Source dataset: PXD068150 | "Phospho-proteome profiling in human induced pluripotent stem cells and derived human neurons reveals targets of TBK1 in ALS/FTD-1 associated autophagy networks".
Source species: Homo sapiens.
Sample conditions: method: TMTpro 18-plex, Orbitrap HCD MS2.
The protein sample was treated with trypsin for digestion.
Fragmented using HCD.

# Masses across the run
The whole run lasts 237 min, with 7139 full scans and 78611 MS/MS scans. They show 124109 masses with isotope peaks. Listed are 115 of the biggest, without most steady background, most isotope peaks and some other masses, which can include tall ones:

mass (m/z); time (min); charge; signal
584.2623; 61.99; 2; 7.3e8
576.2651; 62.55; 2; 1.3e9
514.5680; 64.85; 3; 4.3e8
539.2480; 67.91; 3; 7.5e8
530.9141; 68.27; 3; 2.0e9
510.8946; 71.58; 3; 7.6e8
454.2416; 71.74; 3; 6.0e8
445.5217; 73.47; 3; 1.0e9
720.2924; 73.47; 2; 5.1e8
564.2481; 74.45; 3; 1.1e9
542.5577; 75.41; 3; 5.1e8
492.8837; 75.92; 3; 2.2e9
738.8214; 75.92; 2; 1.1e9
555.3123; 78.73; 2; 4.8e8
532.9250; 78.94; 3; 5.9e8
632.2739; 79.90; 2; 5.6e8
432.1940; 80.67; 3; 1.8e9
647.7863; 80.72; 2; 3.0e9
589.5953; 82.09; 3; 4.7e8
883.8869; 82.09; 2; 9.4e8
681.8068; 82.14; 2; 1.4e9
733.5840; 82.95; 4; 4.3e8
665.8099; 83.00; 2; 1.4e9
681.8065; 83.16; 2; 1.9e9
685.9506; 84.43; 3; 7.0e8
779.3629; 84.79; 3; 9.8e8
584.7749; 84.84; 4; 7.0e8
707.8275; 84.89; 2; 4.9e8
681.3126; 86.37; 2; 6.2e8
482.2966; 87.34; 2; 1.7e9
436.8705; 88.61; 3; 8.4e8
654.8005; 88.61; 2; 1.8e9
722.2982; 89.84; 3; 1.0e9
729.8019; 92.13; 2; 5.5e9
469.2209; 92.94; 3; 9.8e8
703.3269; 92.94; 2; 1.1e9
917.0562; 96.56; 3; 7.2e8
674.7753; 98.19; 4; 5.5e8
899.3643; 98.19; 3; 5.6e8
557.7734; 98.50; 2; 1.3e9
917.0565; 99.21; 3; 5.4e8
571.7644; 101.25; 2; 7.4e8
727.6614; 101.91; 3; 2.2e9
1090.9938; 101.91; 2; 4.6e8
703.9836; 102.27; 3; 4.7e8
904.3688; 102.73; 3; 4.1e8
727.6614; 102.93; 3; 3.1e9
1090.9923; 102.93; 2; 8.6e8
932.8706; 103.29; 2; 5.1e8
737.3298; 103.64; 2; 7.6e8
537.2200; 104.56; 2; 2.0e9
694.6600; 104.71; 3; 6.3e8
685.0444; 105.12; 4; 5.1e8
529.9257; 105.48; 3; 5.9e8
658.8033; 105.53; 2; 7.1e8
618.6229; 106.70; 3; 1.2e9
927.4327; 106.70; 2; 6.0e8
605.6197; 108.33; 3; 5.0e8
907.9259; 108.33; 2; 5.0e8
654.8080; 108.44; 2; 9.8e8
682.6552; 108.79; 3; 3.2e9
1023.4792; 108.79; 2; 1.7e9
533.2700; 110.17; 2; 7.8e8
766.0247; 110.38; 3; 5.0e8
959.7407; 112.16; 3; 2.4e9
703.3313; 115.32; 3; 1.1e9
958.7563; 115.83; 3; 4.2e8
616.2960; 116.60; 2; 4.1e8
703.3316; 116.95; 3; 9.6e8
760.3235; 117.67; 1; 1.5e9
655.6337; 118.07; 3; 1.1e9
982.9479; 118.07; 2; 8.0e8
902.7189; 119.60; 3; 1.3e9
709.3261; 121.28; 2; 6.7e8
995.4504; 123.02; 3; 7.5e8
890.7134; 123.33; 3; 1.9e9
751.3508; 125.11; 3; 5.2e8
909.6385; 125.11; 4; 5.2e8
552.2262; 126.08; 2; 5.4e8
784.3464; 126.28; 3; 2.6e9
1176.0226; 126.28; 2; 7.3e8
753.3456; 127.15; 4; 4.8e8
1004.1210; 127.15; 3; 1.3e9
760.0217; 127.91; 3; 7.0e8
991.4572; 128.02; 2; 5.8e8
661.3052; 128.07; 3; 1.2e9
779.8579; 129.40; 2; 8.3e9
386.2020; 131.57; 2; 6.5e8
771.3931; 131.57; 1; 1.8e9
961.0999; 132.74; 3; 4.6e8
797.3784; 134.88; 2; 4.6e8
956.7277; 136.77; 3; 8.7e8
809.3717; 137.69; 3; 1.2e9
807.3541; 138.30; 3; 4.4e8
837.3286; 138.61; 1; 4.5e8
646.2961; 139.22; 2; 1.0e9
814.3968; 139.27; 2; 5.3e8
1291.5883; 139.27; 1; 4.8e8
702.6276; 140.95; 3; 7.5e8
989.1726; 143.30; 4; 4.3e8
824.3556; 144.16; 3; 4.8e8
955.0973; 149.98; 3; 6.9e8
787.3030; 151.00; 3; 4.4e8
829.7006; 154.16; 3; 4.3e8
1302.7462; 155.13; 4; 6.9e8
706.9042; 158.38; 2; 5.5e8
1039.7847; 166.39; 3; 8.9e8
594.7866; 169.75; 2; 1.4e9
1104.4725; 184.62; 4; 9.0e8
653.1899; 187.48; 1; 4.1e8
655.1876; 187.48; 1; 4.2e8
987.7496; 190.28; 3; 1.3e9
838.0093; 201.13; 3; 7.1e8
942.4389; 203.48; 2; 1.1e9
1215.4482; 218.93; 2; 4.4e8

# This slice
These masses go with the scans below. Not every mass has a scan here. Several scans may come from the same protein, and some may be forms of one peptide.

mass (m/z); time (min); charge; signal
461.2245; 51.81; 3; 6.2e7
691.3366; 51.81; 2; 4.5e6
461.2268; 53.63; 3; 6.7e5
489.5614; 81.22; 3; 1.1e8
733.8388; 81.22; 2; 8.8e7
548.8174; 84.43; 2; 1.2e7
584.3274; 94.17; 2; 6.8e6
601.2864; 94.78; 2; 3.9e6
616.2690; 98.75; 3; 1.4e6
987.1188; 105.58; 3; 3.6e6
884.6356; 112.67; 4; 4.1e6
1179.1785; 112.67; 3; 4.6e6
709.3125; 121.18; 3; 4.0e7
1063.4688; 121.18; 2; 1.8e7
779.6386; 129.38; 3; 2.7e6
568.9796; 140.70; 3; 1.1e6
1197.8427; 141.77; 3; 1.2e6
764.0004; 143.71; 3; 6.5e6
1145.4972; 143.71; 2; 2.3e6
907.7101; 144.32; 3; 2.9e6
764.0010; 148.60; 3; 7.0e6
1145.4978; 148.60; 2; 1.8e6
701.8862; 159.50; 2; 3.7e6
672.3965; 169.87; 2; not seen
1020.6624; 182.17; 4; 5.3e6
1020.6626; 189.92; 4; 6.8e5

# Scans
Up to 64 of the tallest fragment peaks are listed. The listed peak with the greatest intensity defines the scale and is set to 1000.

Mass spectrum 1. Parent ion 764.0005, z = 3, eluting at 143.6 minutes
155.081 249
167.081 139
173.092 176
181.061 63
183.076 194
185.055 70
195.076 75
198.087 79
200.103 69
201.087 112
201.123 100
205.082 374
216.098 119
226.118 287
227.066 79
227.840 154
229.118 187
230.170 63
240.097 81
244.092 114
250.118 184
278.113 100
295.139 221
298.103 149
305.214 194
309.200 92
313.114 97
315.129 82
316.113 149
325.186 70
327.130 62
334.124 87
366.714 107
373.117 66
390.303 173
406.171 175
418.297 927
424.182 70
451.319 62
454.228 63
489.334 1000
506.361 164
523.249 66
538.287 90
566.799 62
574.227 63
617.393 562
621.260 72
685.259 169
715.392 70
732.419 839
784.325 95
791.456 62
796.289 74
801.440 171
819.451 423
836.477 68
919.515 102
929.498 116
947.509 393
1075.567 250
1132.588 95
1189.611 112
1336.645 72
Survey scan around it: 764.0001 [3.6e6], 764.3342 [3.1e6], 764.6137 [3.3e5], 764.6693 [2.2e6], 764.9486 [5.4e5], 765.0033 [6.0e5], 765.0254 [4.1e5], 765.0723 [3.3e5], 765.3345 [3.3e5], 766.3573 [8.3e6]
Proposed peptide: (tmtpro)-LAQDSQQGGM(ox)ES(ph)PQVEAD
ID confidence: 99%
Peak identities:
y2 205.08
y3 334.12
b1 418.30
b2 489.33
b3 617.39
b4 732.42
b5 819.45
b6 947.51
b7 1075.57
b8 1132.59
b9 1189.61
b10 1336.65
y3-H2O 316.11
b4-NH3 715.39
b5-H2O 801.44
b6-H2O 929.50
a1 390.30
a5 791.46
a6 919.52
internal EA-CO 173.09
internal EA-H2O 183.08
internal SQ-H2O 198.09
internal AQ 200.10
internal EA 201.09
internal VE-CO 201.12
internal SQ 216.10
internal PQ 226.12
internal VE 229.12
internal QD 244.09
internal AQD 315.13
internal PQV 325.19
internal PQVE 454.23
intact tag 305.21

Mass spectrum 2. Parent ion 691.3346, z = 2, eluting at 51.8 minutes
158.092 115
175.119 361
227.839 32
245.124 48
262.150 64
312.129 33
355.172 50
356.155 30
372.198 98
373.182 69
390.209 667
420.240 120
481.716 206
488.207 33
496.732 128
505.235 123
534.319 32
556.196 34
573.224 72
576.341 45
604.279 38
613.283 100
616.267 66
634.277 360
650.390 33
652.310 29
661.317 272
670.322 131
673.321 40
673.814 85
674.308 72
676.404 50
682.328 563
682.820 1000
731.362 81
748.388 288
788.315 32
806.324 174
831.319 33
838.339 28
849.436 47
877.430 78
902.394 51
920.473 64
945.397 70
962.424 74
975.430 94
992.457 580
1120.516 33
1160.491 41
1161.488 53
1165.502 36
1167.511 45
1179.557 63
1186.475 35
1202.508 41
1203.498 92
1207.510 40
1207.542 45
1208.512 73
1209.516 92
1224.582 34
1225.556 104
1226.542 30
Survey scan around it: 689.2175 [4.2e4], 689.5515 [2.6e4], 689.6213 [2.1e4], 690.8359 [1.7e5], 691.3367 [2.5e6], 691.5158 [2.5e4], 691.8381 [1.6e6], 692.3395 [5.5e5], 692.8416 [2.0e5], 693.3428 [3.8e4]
Proposed peptide: (tmtpro)-DRGDEDQSR
ID confidence: 99%
Peak identities:
y1 175.12
y2 262.15
y3 390.21
y4 505.24
y5 634.28
y7 806.32
y8 962.42
y8(2+) 481.72
b1 420.24
b2 576.34
b4 748.39
b5 877.43
b6 992.46
b6(2+) 496.73
b7 1120.52
b8 1207.54
b8(2+) 604.28
y1-NH3 158.09
y2-NH3 245.12
y3-H2O 372.20
y3-NH3 373.18
y4-NH3 488.21
y5-H2O 616.27
y7-H2O 788.32
y8-NH3 945.40
b4-NH3 731.36
b6-NH3 975.43
a5 849.44
a8 1179.56
parent-H2O(2+) 682.33
parent-NH3(2+) 682.82

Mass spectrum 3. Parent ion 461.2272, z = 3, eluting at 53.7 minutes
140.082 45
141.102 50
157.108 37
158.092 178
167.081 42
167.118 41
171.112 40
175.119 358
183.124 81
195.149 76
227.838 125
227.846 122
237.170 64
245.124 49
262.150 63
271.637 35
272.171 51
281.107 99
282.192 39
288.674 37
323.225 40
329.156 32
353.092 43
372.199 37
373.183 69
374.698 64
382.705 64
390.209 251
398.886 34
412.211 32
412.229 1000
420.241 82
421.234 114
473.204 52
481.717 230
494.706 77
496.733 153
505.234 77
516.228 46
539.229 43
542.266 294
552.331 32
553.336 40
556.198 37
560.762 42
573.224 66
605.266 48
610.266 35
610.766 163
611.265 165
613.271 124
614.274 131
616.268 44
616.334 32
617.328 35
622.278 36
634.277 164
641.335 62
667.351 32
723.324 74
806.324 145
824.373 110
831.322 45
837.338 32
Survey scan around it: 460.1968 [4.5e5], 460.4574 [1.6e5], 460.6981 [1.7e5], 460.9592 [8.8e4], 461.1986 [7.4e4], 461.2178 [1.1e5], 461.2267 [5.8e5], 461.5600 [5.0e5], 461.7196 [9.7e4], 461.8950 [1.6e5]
The same neutral mass as scan 2, at another charge, but 2 min later. Recurring here: that scan's b6(2+), y1, y2, y3, y4, y5, y7 and y8(2+).
Proposed peptide: (tmtpro)-DRGDEDQSR
ID confidence: 99%
Peak identities:
y1 175.12
y2 262.15
y3 390.21
y4 505.23
y5 634.28
y7 806.32
y8(2+) 481.72
b1 420.24
b2(2+) 288.67
b4(2+) 374.70
b6(2+) 496.73
b7(2+) 560.76
y1-H2O 157.11
y1-NH3 158.09
y2-NH3 245.12
y3-H2O 372.20
y3-NH3 373.18
y5-H2O 616.27
y8-NH3(2+) 473.20
b3-NH3 616.33
internal RGD 329.16

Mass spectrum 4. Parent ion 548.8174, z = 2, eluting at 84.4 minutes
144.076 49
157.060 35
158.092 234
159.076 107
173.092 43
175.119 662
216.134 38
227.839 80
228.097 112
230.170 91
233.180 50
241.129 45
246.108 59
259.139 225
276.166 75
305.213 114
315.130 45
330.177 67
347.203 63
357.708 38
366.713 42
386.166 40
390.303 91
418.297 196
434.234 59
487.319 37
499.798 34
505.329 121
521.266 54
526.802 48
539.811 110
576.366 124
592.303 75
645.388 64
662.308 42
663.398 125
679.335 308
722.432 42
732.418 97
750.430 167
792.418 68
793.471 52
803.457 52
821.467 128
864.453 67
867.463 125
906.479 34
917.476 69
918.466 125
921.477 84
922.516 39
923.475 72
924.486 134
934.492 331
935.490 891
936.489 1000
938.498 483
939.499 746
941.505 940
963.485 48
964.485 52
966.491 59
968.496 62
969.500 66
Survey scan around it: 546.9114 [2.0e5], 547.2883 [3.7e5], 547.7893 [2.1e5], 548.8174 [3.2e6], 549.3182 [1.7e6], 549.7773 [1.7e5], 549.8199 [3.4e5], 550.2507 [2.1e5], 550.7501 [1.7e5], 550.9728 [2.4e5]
Proposed peptide: (tmtpro)-ISASSATR
ID confidence: 99%
Peak identities:
y1 175.12
y2 276.17
y3 347.20
y4 434.23
y5 521.27
y6 592.30
y7 679.34
b1 418.30
b2 505.33
b3 576.37
b4 663.40
b5 750.43
b6 821.47
b7 922.52
y1-NH3 158.09
y2-NH3 259.14
y3-NH3 330.18
y7-NH3 662.31
b2-H2O 487.32
b4-H2O 645.39
b5-H2O 732.42
b6-H2O 803.46
a1 390.30
a5 722.43
a6 793.47
parent-H2O(2+) 539.81
internal SAS-H2O 228.10
internal SAS 246.11
intact tag 305.21

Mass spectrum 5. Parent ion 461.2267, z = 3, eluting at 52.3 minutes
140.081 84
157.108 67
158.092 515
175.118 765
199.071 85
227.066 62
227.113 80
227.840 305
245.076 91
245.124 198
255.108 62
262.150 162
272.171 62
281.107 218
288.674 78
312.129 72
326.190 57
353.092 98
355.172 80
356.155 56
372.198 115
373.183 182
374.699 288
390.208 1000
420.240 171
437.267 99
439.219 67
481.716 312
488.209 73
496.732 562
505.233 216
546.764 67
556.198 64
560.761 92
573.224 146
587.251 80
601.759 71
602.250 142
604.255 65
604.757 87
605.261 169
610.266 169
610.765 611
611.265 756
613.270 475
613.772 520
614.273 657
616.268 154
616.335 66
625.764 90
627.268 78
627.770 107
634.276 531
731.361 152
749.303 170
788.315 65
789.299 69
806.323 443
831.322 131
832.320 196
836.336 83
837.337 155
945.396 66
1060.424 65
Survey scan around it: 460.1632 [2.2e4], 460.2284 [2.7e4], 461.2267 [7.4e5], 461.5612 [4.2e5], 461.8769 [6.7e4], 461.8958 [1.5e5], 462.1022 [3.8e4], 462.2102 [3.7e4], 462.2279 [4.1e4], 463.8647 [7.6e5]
The same precursor as scan 3. Recurring here: that scan's b7(2+), y1, y2, y3, y4, y5, y7 and y8(2+).
Proposed peptide: (tmtpro)-DRGDEDQSR
ID confidence: 99%
Peak identities:
y1 175.12
y2 262.15
y3 390.21
y4 505.23
y5 634.28
y6 749.30
y7 806.32
y8(2+) 481.72
b1 420.24
b2(2+) 288.67
b4(2+) 374.70
b5(2+) 439.22
b6(2+) 496.73
b7(2+) 560.76
y1-H2O 157.11
y1-NH3 158.09
y2-NH3 245.12
y3-H2O 372.20
y3-NH3 373.18
y4-NH3 488.21
y5-H2O 616.27
y7-H2O 788.32
y7-NH3 789.30
y8-NH3 945.40
b3-NH3 616.34
b4-NH3 731.36
internal DE-H2O 227.07
internal DE 245.08

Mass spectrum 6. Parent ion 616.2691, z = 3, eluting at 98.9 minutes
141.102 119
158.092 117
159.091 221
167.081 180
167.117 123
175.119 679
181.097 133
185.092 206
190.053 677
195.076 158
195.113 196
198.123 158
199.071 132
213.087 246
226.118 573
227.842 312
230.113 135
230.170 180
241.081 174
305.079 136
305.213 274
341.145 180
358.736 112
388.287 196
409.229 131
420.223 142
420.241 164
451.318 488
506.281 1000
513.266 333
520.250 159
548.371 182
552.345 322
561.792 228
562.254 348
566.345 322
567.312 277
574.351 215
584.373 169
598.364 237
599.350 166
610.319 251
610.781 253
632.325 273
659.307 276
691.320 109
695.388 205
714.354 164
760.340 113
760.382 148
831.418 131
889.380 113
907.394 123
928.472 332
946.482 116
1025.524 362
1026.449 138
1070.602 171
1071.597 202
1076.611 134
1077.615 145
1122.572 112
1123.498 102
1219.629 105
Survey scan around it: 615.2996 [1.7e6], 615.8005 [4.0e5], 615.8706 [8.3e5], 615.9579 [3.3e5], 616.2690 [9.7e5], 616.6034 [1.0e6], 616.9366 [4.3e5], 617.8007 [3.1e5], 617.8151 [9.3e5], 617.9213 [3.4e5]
Proposed peptide: (ac)-M(ox)DPQPPPPAQGS(ph)PPHR
ID confidence: 99%
Peak identities:
y1 175.12
y3 409.23
y4 506.28
y9 1026.45
y10 1123.50
y10(2+) 562.25
y11(2+) 610.78
y12(2+) 659.31
b1 190.05
b2 305.08
y1-NH3 158.09
y6-H3PO4 632.33
y7-H3PO4 760.38
y8-H3PO4 831.42
y9-H3PO4 928.47
y10-H3PO4 1025.52
y10-H3PO4(2+) 513.27
y11-H3PO4 1122.57
y11-H3PO4(2+) 561.79
y12-H3PO4 1219.63
y12-H3PO4(2+) 610.32
b2-CH4SO 241.08
internal PP-CO 167.12
internal DP-CO 185.09
internal PP 195.11
internal PQ-CO 198.12
internal DP 213.09
internal PQ 226.12
internal DPQ 341.15
internal PQPP 420.22

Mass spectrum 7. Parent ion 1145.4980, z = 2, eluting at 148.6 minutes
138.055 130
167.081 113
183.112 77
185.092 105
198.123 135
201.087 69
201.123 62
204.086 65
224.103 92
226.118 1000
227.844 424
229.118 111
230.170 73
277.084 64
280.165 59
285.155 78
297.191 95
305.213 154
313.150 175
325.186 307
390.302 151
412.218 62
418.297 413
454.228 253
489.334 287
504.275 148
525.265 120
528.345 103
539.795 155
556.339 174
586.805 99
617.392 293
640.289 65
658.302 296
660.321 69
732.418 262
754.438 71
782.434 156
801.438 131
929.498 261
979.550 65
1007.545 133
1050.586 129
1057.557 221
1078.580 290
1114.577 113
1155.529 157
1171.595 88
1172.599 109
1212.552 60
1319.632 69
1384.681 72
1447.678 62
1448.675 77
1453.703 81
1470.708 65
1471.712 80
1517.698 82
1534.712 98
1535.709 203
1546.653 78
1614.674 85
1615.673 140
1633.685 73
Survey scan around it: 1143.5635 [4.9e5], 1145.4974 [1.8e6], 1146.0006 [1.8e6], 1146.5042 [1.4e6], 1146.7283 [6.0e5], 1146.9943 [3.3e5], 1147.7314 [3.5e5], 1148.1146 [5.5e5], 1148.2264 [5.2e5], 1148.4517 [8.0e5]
Same neutral mass as scan 1, in a different charge state, but 5 min later. A modification may sit on another residue here, which would move the fragments between the two sites. Shared peaks include scan 1's b1, b2, b3 and b4.
Proposed peptide: (tmtpro)-LAQDS(ph)QQGGM(ox)ESPQVEAD
ID confidence: 99%
Peak identities:
y6 658.30
b1 418.30
b2 489.33
b3 617.39
b4 732.42
b7 1155.53
b8 1212.55
y6-H2O 640.29
b5-H3PO4 801.44
b6-H3PO4 929.50
b7-H3PO4 1057.56
b8-H3PO4 1114.58
b9-H3PO4 1171.60
b11-H3PO4 1447.68
b12-H3PO4 1534.71
b12-H2O 1614.67
a1 390.30
internal SPQ 313.15
internal PQV 325.19
internal SPQV 412.22
internal PQVE 454.23
internal PQVEA 525.27
intact tag 305.21
b9-H3PO4 iso1 1172.60
b11-H3PO4 iso1 1448.68
b12-H2O iso1 1615.67

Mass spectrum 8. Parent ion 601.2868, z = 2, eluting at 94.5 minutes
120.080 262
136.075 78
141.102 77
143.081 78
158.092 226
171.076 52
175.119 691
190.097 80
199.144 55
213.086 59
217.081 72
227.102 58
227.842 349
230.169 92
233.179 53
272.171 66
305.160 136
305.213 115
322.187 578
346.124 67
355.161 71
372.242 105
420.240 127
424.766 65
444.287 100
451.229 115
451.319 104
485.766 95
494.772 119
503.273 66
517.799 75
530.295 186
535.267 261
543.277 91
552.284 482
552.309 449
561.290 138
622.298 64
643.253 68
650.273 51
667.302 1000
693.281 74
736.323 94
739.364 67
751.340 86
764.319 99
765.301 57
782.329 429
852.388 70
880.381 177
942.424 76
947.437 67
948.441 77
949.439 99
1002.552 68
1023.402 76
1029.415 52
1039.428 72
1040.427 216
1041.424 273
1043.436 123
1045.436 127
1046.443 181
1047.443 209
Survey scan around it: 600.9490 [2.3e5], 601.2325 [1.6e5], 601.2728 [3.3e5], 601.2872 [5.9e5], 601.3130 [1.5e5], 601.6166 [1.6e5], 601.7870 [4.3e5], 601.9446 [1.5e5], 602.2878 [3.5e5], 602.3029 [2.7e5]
Proposed peptide: (tmtpro)-DN(deam)SEEFR
ID confidence: 99%
Peak identities:
y1 175.12
y2 322.19
y3 451.23
y5 667.30
y6 782.33
b1 420.24
b2 535.27
b3 622.30
b4 751.34
b5 880.38
y1-NH3 158.09
y2-NH3 305.16
y5-NH3 650.27
y6-H2O 764.32
y6-NH3 765.30
a5 852.39
internal SE 217.08
internal SEE 346.12
immonium F 120.08
intact tag 305.21

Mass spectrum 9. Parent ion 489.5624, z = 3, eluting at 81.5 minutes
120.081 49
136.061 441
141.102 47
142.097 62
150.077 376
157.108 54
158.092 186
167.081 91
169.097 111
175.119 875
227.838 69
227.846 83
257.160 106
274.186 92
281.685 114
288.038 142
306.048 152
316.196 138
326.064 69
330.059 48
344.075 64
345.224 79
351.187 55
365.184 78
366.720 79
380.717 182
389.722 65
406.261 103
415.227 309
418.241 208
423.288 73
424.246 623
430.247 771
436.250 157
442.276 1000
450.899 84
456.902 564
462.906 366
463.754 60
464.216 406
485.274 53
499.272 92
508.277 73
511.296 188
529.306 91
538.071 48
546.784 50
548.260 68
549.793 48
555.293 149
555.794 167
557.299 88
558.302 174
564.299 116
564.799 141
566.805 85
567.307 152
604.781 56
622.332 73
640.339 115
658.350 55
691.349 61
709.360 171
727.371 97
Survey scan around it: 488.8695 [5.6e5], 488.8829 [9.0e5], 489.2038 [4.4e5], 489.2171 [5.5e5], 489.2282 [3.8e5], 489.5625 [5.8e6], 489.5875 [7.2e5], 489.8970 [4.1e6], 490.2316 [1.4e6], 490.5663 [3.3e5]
Proposed peptide: (tmtpro)-TRS(ph)ES(ph)PAVR
ID confidence: 95%
Also possible: (tmtpro)-T(ph)RSES(ph)PAVR (confidence 5%)
Localization is not certain.
Peak identities (first sequence):
y1 175.12
y2 274.19
y3 345.22
y4 442.28
b1 406.26
b2(2+) 281.69
b3(2+) 365.18
y1-H2O 157.11
y1-NH3 158.09
y2-NH3 257.16
y5-H3PO4 511.30
y6-H3PO4 640.34
b3-H3PO4(2+) 316.20
b4-H3PO4(2+) 380.72
b5-H3PO4(2+) 464.22
b7-H3PO4(2+) 548.26
parent-H3PO4(3+) 456.90

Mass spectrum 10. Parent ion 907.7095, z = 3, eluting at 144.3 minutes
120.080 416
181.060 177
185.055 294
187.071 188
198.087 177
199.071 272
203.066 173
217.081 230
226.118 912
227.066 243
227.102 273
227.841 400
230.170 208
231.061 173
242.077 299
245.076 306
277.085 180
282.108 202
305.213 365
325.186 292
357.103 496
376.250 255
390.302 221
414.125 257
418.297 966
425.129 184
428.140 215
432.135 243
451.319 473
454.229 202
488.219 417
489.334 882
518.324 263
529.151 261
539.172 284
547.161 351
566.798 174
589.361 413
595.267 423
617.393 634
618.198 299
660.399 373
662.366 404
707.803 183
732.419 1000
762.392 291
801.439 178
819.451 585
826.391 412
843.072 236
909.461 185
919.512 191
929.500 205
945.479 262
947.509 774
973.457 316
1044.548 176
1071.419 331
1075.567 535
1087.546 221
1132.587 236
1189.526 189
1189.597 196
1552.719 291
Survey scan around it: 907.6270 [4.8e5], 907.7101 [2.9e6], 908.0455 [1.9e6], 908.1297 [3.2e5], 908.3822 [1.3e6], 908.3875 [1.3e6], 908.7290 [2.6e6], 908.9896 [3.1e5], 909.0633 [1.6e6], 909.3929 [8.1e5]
Compared with scan 7, the neutral mass is about 431.13 Da heavier. Recurring here: that scan's b1, b2, b3 and b4.
Proposed peptide: (tmtpro)-LAQDSQQGGM(ox)ESPQVEADS(ph)GDGD
ID confidence: 98%
Peak identities:
b1 418.30
b2 489.33
b3 617.39
b4 732.42
b5 819.45
b6 947.51
b7 1075.57
b8 1132.59
b12 1552.72
y5-H3PO4 432.14
y6-H3PO4 547.16
y7-H3PO4 618.20
y11-H3PO4 1071.42
b5-H2O 801.44
b6-H2O 929.50
a1 390.30
a6 919.51
internal PQV 325.19
internal PQVE 454.23
intact tag 305.21

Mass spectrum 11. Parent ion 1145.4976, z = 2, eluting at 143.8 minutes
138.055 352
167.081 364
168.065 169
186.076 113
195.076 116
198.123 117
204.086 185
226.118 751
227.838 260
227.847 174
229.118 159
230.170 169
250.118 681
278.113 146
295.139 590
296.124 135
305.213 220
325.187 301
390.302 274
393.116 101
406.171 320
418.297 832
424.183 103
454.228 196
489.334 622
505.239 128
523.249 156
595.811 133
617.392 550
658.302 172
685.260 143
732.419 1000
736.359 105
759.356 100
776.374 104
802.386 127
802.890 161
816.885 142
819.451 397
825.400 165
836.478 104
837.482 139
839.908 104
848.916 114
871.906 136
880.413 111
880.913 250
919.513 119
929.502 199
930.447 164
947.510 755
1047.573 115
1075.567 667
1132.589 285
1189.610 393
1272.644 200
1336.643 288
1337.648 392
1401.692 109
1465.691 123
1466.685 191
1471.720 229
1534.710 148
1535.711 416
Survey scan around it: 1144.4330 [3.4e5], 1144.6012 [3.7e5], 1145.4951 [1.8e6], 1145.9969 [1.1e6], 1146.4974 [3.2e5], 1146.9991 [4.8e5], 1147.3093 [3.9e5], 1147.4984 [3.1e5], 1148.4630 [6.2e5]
Same precursor as scan 7, but 5 min earlier. A modification may sit on another residue here, which would move the fragments between the two sites. Recurring here: scan 7's b1, b2, b3, b4 and y6.
Proposed peptide: (tmtpro)-LAQDSQQGGM(ox)ES(ph)PQVEAD
ID confidence: 99%
Peak identities:
y6 658.30
b1 418.30
b2 489.33
b3 617.39
b4 732.42
b5 819.45
b6 947.51
b7 1075.57
b8 1132.59
b9 1189.61
b10 1336.64
b11 1465.69
b6-H2O 929.50
b10-CH4SO 1272.64
b11-CH4SO 1401.69
b12-H3PO4 1534.71
a1 390.30
a6 919.51
a7 1047.57
internal PQV 325.19
internal S(ph)PQ 393.12
internal PQVE 454.23
intact tag 305.21
b10 iso1 1337.65
b11 iso1 1466.69

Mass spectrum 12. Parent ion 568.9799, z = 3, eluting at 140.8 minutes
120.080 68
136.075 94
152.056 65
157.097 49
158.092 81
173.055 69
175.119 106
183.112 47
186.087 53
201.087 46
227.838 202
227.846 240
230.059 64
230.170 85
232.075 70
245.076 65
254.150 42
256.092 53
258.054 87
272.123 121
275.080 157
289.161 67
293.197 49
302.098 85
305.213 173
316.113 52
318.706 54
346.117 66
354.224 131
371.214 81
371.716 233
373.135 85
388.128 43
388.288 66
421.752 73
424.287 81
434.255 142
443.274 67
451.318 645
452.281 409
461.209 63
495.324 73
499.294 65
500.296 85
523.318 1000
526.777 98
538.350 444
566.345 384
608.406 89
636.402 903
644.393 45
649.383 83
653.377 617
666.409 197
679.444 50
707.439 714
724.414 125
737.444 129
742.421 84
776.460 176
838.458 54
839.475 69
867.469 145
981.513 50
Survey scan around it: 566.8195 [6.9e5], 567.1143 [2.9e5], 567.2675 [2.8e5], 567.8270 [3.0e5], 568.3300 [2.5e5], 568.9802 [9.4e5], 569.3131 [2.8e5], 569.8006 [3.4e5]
Proposed peptide: (tmtpro)-FALAC(cam)NASDK(tmtpro)
ID confidence: 99%
Peak identities:
y1 451.32
y2 566.35
y3 653.38
y4 724.41
y5 838.46
b1 452.28
b2 523.32
b3 636.40
b4 707.44
b5 867.47
b6 981.51
a1 424.29
a2 495.32
a3 608.41
a4 679.44
a5 839.48
internal NA-CO 158.09
internal NA 186.09
internal AC(cam) 232.08
internal C(cam)N 275.08
internal AC(cam)N 346.12
immonium F 120.08
intact tag 305.21

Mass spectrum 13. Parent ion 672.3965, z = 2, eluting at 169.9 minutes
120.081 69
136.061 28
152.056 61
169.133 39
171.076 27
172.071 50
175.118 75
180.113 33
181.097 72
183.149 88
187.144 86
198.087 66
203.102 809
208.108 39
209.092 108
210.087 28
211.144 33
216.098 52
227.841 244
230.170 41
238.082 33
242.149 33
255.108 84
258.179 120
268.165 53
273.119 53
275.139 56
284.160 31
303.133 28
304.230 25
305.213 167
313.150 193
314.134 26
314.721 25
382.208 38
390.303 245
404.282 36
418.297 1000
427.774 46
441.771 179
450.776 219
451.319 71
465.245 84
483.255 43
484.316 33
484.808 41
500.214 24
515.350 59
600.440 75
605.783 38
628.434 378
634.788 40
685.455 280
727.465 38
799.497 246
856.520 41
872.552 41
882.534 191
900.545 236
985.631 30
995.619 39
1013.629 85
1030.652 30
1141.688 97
Proposed peptide: (tmtpro)-LPIGNTIQPS
ID confidence: 99%
Peak identities:
y2 203.10
b1 418.30
b2 515.35
b3 628.43
b4 685.46
b5 799.50
b6 900.55
b7 1013.63
b8 1141.69
y3-H2O 313.15
y3-NH3 314.13
b6-H2O 882.53
b7-H2O 995.62
a1 390.30
a3 600.44
a6 872.55
a7 985.63
internal GN 172.07
internal PI-CO 183.15
internal NT-H2O 198.09
internal PI 211.14
internal NT 216.10
internal IQ 242.15
internal GNT-H2O 255.11
internal PIG 268.17
internal GNT 273.12
internal PIGN 382.21
internal PIGNT 483.26
intact tag 305.21

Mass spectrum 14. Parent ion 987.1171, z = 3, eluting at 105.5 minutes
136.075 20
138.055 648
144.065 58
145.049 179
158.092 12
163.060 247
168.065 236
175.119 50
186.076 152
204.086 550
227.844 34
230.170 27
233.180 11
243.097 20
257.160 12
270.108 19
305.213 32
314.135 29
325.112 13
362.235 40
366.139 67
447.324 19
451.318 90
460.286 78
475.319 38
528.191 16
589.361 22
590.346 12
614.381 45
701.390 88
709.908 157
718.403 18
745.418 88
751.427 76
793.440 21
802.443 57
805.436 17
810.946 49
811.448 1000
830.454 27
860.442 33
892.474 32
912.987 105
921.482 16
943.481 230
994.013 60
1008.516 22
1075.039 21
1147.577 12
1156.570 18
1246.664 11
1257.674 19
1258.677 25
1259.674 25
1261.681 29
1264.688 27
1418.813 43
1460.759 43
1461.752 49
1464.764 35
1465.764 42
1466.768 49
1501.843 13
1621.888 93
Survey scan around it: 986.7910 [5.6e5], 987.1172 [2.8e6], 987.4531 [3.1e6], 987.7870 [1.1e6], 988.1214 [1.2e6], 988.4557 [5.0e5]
Proposed peptide: (tmtpro)-GIN(HexNAc2Hex7)ESYK(tmtpro)
ID confidence: 90%
Peak identities:
y1 451.32
y2 614.38
y4 830.45
b1 362.24
b2 475.32
b3 589.36
b4 718.40
b5 805.44
a2 447.32
ox HexNAc fragment 138.06
ox HexNAc fragment 144.07
ox HexNAc-2H2O 168.07
ox HexNAc-H2O 186.08
ox HexNAc 204.09
ox HexHexNAc 366.14
ox Hex2HexNAc 528.19
Y0(2+) 709.91
Y1(2+) 811.45
Y2(2+) 912.99
Y3(2+) 994.01
Y4(2+) 1075.04
Y0 1418.81
Y1 1621.89
immonium Y 136.08
intact tag 305.21

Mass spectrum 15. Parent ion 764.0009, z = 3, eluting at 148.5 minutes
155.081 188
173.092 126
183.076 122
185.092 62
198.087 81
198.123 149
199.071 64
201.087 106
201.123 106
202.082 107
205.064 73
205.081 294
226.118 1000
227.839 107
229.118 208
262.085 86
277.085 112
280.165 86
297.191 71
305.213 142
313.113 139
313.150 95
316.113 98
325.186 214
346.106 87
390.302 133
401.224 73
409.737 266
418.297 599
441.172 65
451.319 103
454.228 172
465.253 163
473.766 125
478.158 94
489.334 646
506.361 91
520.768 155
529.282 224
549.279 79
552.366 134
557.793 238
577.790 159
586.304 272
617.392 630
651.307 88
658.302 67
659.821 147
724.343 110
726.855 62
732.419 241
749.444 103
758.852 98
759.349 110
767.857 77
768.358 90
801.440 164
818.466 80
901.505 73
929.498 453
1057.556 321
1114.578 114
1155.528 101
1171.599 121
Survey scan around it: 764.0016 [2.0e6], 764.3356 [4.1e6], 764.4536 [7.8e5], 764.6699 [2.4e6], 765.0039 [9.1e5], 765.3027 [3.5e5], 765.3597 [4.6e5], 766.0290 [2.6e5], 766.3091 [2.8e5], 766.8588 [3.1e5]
Same neutral mass as scan 11, at another charge, but 5 min later. A modification may sit on another residue here, which would move the fragments between the two sites. Shared peaks include that scan's b1, b2, b3, b4 and y6.
Proposed peptide: (tmtpro)-LAQDS(ph)QQGGM(ox)ESPQVEAD
ID confidence: 99%
Peak identities:
y2 205.08
y6 658.30
b1 418.30
b2 489.33
b3 617.39
b4 732.42
b7 1155.53
y3-H2O 316.11
b5-H3PO4 801.44
b6-H3PO4 929.50
b7-H3PO4 1057.56
b8-H3PO4 1114.58
b9-H3PO4 1171.60
a1 390.30
internal GGM(ox) 262.09
internal SPQ 313.15
internal PQV 325.19
internal PQVE 454.23
intact tag 305.21

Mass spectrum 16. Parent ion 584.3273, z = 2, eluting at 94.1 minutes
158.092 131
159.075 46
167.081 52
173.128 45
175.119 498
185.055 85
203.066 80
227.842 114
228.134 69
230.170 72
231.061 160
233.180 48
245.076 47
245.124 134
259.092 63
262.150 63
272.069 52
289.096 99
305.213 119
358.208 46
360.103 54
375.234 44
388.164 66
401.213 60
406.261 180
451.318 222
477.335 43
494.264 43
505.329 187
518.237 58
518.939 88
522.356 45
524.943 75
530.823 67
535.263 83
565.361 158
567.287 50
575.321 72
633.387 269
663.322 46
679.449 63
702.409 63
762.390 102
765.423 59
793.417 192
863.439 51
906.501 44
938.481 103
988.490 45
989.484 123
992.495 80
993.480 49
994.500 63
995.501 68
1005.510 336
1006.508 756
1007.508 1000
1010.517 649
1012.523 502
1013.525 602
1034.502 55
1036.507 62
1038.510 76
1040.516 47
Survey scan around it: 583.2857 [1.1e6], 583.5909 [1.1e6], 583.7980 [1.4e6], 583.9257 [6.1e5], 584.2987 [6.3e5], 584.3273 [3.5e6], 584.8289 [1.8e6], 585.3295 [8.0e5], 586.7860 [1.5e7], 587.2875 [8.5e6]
Proposed peptide: (tmtpro)-TVQC(cam)LSR
ID confidence: 99%
Peak identities:
y1 175.12
y2 262.15
y3 375.23
y4 535.26
y5 663.32
y6 762.39
b1 406.26
b2 505.33
b3 633.39
b4 793.42
b5 906.50
y1-NH3 158.09
y2-NH3 245.12
y3-NH3 358.21
y4-NH3 518.24
a2 477.34
a4 765.42
parent-H2O(2+) 575.32
internal VQC(cam) 388.16
intact tag 305.21

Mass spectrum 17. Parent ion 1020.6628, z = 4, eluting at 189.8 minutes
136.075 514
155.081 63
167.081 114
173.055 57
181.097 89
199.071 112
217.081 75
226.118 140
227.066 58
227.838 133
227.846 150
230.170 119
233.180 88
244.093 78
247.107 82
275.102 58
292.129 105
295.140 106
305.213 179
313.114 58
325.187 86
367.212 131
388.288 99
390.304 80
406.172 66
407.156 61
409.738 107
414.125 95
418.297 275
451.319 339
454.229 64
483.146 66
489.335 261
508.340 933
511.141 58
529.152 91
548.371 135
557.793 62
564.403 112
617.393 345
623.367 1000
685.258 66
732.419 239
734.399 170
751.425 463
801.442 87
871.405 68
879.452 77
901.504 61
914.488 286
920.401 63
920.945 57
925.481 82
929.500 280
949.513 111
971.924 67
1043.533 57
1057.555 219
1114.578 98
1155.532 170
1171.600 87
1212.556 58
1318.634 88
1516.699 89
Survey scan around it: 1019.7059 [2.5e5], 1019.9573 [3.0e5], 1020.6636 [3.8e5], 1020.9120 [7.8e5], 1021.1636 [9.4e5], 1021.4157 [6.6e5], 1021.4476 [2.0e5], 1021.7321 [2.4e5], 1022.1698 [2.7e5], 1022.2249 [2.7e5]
Proposed peptide: (tmtpro)-LAQDS(ph)QQGGM(ox)ES(ph)PQVEADS(ph)GDGDSSEYQDGK(tmtpro)
ID confidence: 45%
Also possible: (tmtpro)-LAQDS(ph)QQGGM(ox)ES(ph)PQVEADSGDGDS(ph)SEYQDGK(tmtpro) (confidence 25%); (tmtpro)-LAQDS(ph)QQGGM(ox)ES(ph)PQVEADSGDGDSS(ph)EYQDGK(tmtpro) (confidence 20%)
Localization is not certain.
Peak identities (first sequence):
y1 451.32
y2 508.34
y3 623.37
y4 751.43
y5 914.49
y6 1043.53
b1 418.30
b2 489.34
b3 617.39
b4 732.42
b7 1155.53
b8 1212.56
y4-NH3 734.40
y4-H2O(2+) 367.21
b5-H3PO4 801.44
b6-H3PO4 929.50
b7-H3PO4 1057.56
b8-H3PO4 1114.58
b9-H3PO4 1171.60
b10-H3PO4 1318.63
a1 390.30
internal GD 173.06
internal SE-H2O 199.07
internal SE 217.08
internal PQ 226.12
internal QD 244.09
internal YQ 292.13
internal PQV 325.19
internal YQD 407.16
internal PQVE 454.23
immonium Y 136.08
intact tag 305.21

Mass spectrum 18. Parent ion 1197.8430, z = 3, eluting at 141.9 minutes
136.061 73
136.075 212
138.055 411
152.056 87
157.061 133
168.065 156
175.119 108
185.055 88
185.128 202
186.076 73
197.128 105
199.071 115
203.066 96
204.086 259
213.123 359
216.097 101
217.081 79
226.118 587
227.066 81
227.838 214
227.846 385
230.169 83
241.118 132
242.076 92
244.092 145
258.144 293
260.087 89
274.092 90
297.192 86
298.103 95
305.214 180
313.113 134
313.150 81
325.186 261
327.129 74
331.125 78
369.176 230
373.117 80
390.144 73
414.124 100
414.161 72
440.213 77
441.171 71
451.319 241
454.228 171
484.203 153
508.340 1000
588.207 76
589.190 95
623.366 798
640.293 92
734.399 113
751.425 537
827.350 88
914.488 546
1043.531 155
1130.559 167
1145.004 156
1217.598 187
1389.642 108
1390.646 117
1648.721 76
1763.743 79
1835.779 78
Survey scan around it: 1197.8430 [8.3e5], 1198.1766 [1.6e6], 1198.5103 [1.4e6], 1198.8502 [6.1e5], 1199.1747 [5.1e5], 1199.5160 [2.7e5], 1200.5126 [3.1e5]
Proposed peptide: (tmtpro)-DSQQGGMES(ph)PQVEADSGDGDSSEYQDGK(tmtpro)
ID confidence: 80%
Also possible: (tmtpro)-DS(ph)QQGGMESPQVEADSGDGDSSEYQDGK(tmtpro) (confidence 10%)
Localization is not certain.
Peak identities (first sequence):
y1 451.32
y2 508.34
y3 623.37
y4 751.43
y5 914.49
y6 1043.53
y7 1130.56
y8 1217.60
y10 1389.64
y13 1648.72
y14 1763.74
y4-NH3 734.40
internal DSG-H2O 242.08
internal DSG 260.09
internal PQV 325.19
internal ADSG 331.13
internal PQVE 454.23
internal PQVEAD 640.29
immonium Y 136.08
intact tag 305.21
y10 iso1 1390.65

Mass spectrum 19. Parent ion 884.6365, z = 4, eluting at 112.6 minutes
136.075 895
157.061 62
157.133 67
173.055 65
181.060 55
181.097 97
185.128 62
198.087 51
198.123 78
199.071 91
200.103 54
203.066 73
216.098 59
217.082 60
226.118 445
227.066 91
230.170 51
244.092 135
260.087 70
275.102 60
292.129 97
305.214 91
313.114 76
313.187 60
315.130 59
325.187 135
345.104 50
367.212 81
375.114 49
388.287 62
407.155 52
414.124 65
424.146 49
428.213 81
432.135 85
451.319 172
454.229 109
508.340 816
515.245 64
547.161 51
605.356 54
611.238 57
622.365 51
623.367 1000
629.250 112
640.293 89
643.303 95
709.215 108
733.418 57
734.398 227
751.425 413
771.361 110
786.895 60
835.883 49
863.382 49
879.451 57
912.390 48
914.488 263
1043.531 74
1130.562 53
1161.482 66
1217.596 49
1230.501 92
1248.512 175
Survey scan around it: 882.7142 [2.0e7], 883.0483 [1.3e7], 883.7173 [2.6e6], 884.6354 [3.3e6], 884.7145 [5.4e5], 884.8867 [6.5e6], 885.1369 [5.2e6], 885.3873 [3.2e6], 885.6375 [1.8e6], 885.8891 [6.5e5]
Proposed peptide: LAQDSQQGGM(ox)ESPQVEADSGDGDSSEYQDGK(tmtpro)
ID confidence: 99%
Peak identities:
y1 451.32
y2 508.34
y3 623.37
y4 751.43
y5 914.49
y6 1043.53
y7 1130.56
y8 1217.60
b2 185.13
b3 313.19
b4 428.21
b5 515.25
b6 643.30
b7 771.36
b11 1161.48
b12 1248.51
y3-H2O 605.36
y4-H2O 733.42
y4-NH3 734.40
y4-H2O(2+) 367.21
b12-H2O 1230.50
a2 157.13
internal GD 173.06
internal SQ-H2O 198.09
internal PQ-CO 198.12
internal ES-H2O 199.07
internal AQ 200.10
internal DS 203.07
internal SQ 216.10
internal ES 217.08
internal PQ 226.12
internal QD 244.09
internal DSG 260.09
internal YQ 292.13
internal AQD 315.13
internal PQV 325.19
internal GDGD 345.10
internal DSGD 375.11
internal YQD 407.16
internal PQVE 454.23
internal PQVEAD 640.29
immonium Y 136.08
intact tag 305.21

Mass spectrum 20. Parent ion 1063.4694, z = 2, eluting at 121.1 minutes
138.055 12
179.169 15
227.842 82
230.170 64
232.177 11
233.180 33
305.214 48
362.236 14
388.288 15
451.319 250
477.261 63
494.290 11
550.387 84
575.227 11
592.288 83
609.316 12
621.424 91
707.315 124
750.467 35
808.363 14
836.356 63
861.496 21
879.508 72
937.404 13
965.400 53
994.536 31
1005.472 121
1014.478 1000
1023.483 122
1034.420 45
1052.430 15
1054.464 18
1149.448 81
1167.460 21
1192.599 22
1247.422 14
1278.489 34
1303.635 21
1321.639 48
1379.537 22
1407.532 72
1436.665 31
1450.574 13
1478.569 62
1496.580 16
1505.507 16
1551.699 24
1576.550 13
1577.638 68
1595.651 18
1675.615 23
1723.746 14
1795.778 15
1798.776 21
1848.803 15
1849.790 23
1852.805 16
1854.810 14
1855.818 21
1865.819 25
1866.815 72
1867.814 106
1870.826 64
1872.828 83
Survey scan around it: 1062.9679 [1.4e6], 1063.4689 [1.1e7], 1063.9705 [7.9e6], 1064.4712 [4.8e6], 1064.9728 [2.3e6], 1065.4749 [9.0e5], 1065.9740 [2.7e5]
Proposed peptide: (tmtpro)-GDDDEES(ph)DEEAVK(tmtpro)
ID confidence: 99%
Peak identities:
y1 451.32
y2 550.39
y3 621.42
y4 750.47
y5 879.51
y6 994.54
b1 362.24
b2 477.26
b3 592.29
b4 707.32
b5 836.36
b6 965.40
b8 1247.42
b10 1505.51
b11 1576.55
b12 1675.62
y5-H2O 861.50
y8-H3PO4 1192.60
y9-H3PO4 1321.64
y10-H3PO4 1436.67
y11-H3PO4 1551.70
b7-H3PO4 1034.42
b8-H3PO4 1149.45
b9-H3PO4 1278.49
b10-H3PO4 1407.53
b11-H3PO4 1478.57
b12-H3PO4 1577.64
a5 808.36
a6 937.40
parent-H3PO4(2+) 1014.48
parent-H2O(2+) 1054.46
intact tag 305.21

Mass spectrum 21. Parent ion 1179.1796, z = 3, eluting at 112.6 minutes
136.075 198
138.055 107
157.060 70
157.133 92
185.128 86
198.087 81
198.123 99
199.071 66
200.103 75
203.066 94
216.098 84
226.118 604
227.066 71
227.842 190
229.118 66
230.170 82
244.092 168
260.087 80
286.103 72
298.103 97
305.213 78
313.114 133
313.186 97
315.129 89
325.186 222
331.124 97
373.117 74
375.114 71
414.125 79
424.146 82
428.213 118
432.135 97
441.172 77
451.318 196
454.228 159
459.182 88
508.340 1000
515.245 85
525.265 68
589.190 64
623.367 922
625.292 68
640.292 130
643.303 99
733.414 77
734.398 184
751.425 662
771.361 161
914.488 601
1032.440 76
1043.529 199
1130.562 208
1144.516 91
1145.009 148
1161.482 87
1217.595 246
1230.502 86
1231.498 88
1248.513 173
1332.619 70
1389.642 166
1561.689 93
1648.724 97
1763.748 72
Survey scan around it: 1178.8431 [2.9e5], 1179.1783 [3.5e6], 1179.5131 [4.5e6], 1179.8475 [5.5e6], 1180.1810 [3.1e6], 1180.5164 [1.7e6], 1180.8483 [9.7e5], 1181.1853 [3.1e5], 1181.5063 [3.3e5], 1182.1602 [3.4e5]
The same neutral mass as scan 19, in a different charge state and at about the same time. Shared peaks include scan 19's y1, y2, y3, y4, y5, y6, y7 and y8.
Proposed peptide: LAQDSQQGGM(ox)ESPQVEADSGDGDSSEYQDGK(tmtpro)
ID confidence: 99%
Peak identities:
y1 451.32
y2 508.34
y3 623.37
y4 751.43
y5 914.49
y6 1043.53
y7 1130.56
y8 1217.60
y9 1332.62
y10 1389.64
y12 1561.69
y13 1648.72
y14 1763.75
y19(2+) 1144.52
b2 185.13
b3 313.19
b4 428.21
b5 515.25
b6 643.30
b7 771.36
b10 1032.44
b11 1161.48
b12 1248.51
y4-H2O 733.41
y4-NH3 734.40
b6-H2O 625.29
b12-H2O 1230.50
a2 157.13
internal SQ-H2O 198.09
internal PQ-CO 198.12
internal AQ 200.10
internal DS 203.07
internal SQ 216.10
internal PQ 226.12
internal VE 229.12
internal QD 244.09
internal DSG 260.09
internal QDS-H2O 313.11
internal AQD 315.13
internal PQV 325.19
internal QDS 331.12
internal DSGD 375.11
internal PQVE 454.23
internal QDSQ 459.18
internal PQVEA 525.27
internal PQVEAD 640.29
immonium Y 136.08
intact tag 305.21
y19(2+) iso1 1145.01
b12-H2O iso1 1231.50

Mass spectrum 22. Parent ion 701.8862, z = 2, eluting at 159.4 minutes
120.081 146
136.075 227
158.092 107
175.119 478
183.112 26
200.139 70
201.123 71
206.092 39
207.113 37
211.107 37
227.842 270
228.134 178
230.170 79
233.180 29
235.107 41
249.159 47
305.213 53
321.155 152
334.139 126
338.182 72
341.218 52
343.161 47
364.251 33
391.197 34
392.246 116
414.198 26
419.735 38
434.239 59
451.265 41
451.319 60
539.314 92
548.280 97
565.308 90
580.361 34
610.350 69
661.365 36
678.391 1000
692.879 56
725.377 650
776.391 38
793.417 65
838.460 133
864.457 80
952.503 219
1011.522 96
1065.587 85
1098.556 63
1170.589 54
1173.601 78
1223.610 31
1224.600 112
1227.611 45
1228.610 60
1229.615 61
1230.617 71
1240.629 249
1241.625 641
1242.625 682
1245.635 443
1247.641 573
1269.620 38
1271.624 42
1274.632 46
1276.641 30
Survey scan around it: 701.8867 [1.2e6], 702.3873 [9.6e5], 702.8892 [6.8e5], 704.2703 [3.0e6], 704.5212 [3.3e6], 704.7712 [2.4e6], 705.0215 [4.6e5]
Proposed peptide: (tmtpro)-SFADINLYR
ID confidence: 99%
Peak identities:
y1 175.12
y2 338.18
y3 451.27
y4 565.31
y5 678.39
y6 793.42
y7 864.46
y8 1011.52
b1 392.25
b2 539.31
b3 610.35
b4 725.38
b5 838.46
b6 952.50
b7 1065.59
y1-NH3 158.09
y2-NH3 321.16
y3-NH3 434.24
y4-NH3 548.28
y5-NH3 661.37
y6-NH3 776.39
a1 364.25
parent-H2O(2+) 692.88
internal IN-CO 200.14
internal IN 228.13
internal FAD 334.14
internal INL 341.22
internal DIN 343.16
internal NLY 391.20
internal ADIN 414.20
immonium F 120.08
immonium Y 136.08
intact tag 305.21

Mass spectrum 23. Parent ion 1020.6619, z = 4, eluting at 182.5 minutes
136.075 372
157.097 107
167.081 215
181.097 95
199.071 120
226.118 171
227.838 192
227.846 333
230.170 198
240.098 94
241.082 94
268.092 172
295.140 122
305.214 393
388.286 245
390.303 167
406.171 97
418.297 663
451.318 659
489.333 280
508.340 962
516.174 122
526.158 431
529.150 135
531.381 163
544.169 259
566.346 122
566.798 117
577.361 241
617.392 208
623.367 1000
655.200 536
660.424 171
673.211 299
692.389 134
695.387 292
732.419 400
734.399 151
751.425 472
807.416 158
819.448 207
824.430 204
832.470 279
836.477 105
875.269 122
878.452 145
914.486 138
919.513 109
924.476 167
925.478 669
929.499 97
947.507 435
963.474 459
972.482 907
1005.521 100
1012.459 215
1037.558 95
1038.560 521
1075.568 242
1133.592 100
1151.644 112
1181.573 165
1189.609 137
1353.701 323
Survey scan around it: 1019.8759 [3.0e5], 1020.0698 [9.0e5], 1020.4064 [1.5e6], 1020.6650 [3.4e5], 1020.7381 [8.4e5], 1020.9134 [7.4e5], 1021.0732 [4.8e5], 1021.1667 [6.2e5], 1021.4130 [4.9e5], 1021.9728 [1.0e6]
Proposed peptide: (tmtpro)-LAQDSQQGGM(ox)ES(ph)PQVEADSGDGDS(ph)S(ph)EYQDGK(tmtpro)
ID confidence: 30%
Also possible: (tmtpro)-LAQDSQQGGM(ox)ES(ph)PQVEADS(ph)GDGDS(ph)SEYQDGK(tmtpro) (confidence 25%); (tmtpro)-LAQDSQQGGM(ox)ES(ph)PQVEADS(ph)GDGDSS(ph)EYQDGK(tmtpro) (confidence 20%); (tmtpro)-LAQDSQQGGM(ox)ESPQVEADS(ph)GDGDS(ph)S(ph)EYQDGK(tmtpro) (confidence 5%)
Localization is not certain.
Peak identities (first sequence):
y1 451.32
y2 508.34
y3 623.37
y4 751.43
y5 914.49
b1 418.30
b2 489.33
b3 617.39
b4 732.42
b5 819.45
b6 947.51
b7 1075.57
b9 1189.61
y4-NH3 734.40
b6-H2O 929.50
a1 390.30
a6 919.51
immonium Y 136.08
intact tag 305.21

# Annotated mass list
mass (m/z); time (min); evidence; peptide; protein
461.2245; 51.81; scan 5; (tmtpro)-DRGDEDQSR; DNMT3B
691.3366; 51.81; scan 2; (tmtpro)-DRGDEDQSR; DNMT3B
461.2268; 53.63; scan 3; (tmtpro)-DRGDEDQSR; DNMT3B
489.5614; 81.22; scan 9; (tmtpro)-TRS(ph)ES(ph)PAVR (site uncertain); DNMT3B
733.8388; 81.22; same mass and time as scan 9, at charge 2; (tmtpro)-TRS(ph)ES(ph)PAVR (site uncertain); DNMT3B
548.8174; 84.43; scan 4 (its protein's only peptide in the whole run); (tmtpro)-ISASSATR; PXN (rests on one peptide)
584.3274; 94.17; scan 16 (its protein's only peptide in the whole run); (tmtpro)-TVQC(cam)LSR; PCCA (rests on one peptide)
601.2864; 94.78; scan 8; (tmtpro)-DN(deam)SEEFR; ATXN2L
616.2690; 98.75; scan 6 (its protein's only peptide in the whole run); (ac)-M(ox)DPQPPPPAQGS(ph)PPHR; ZNF579 (rests on one peptide)
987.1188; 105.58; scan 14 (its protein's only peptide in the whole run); (tmtpro)-GIN(HexNAc2Hex7)ESYK(tmtpro); PPT1 (rests on one peptide)
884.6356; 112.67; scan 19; LAQDSQQGGM(ox)ESPQVEADSGDGDSSEYQDGK(tmtpro); DNMT3B
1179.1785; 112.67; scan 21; LAQDSQQGGM(ox)ESPQVEADSGDGDSSEYQDGK(tmtpro); DNMT3B
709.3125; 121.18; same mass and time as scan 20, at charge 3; (tmtpro)-GDDDEES(ph)DEEAVK(tmtpro); PRPF3
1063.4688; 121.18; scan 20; (tmtpro)-GDDDEES(ph)DEEAVK(tmtpro); PRPF3
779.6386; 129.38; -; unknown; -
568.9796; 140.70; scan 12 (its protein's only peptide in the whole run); (tmtpro)-FALAC(cam)NASDK(tmtpro); RFC2 (rests on one peptide)
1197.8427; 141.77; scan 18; (tmtpro)-DSQQGGMES(ph)PQVEADSGDGDSSEYQDGK(tmtpro) (site uncertain); DNMT3B
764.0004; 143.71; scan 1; (tmtpro)-LAQDSQQGGM(ox)ES(ph)PQVEAD; DNMT3B
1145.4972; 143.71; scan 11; (tmtpro)-LAQDSQQGGM(ox)ES(ph)PQVEAD; DNMT3B
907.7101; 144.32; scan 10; (tmtpro)-LAQDSQQGGM(ox)ESPQVEADS(ph)GDGD; DNMT3B
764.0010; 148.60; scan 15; (tmtpro)-LAQDS(ph)QQGGM(ox)ESPQVEAD; DNMT3B
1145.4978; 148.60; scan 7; (tmtpro)-LAQDS(ph)QQGGM(ox)ESPQVEAD; DNMT3B
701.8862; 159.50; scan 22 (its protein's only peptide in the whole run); (tmtpro)-SFADINLYR; NRAS (rests on one peptide)
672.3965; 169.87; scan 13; (tmtpro)-LPIGNTIQPS; PRPF3
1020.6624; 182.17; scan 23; (tmtpro)-LAQDSQQGGM(ox)ES(ph)PQVEADSGDGDS(ph)S(ph)EYQDGK(tmtpro) (only a guess); DNMT3B, if the peptide is right
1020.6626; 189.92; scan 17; (tmtpro)-LAQDS(ph)QQGGM(ox)ES(ph)PQVEADS(ph)GDGDSSEYQDGK(tmtpro) (site uncertain); DNMT3B

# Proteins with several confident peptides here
- Scans 1, 2, 3, 5, 7, 9, 10, 11, 15, 17, 18, 19 and 21: 6 peptides of DNA (cytosine-5)-methyltransferase 3B (DNMT3B, Q9UBC3). These scans cover residues 96-104, 191-221 and 409-417 of its 853 residues. Scan 23 may belong here too.
- Scans 13 and 20: 2 peptides of U4/U6 small nuclear ribonucleoprotein Prp3 (PRPF3, O43395). These scans cover residues 181-190 and 613-625 of its 683 residues.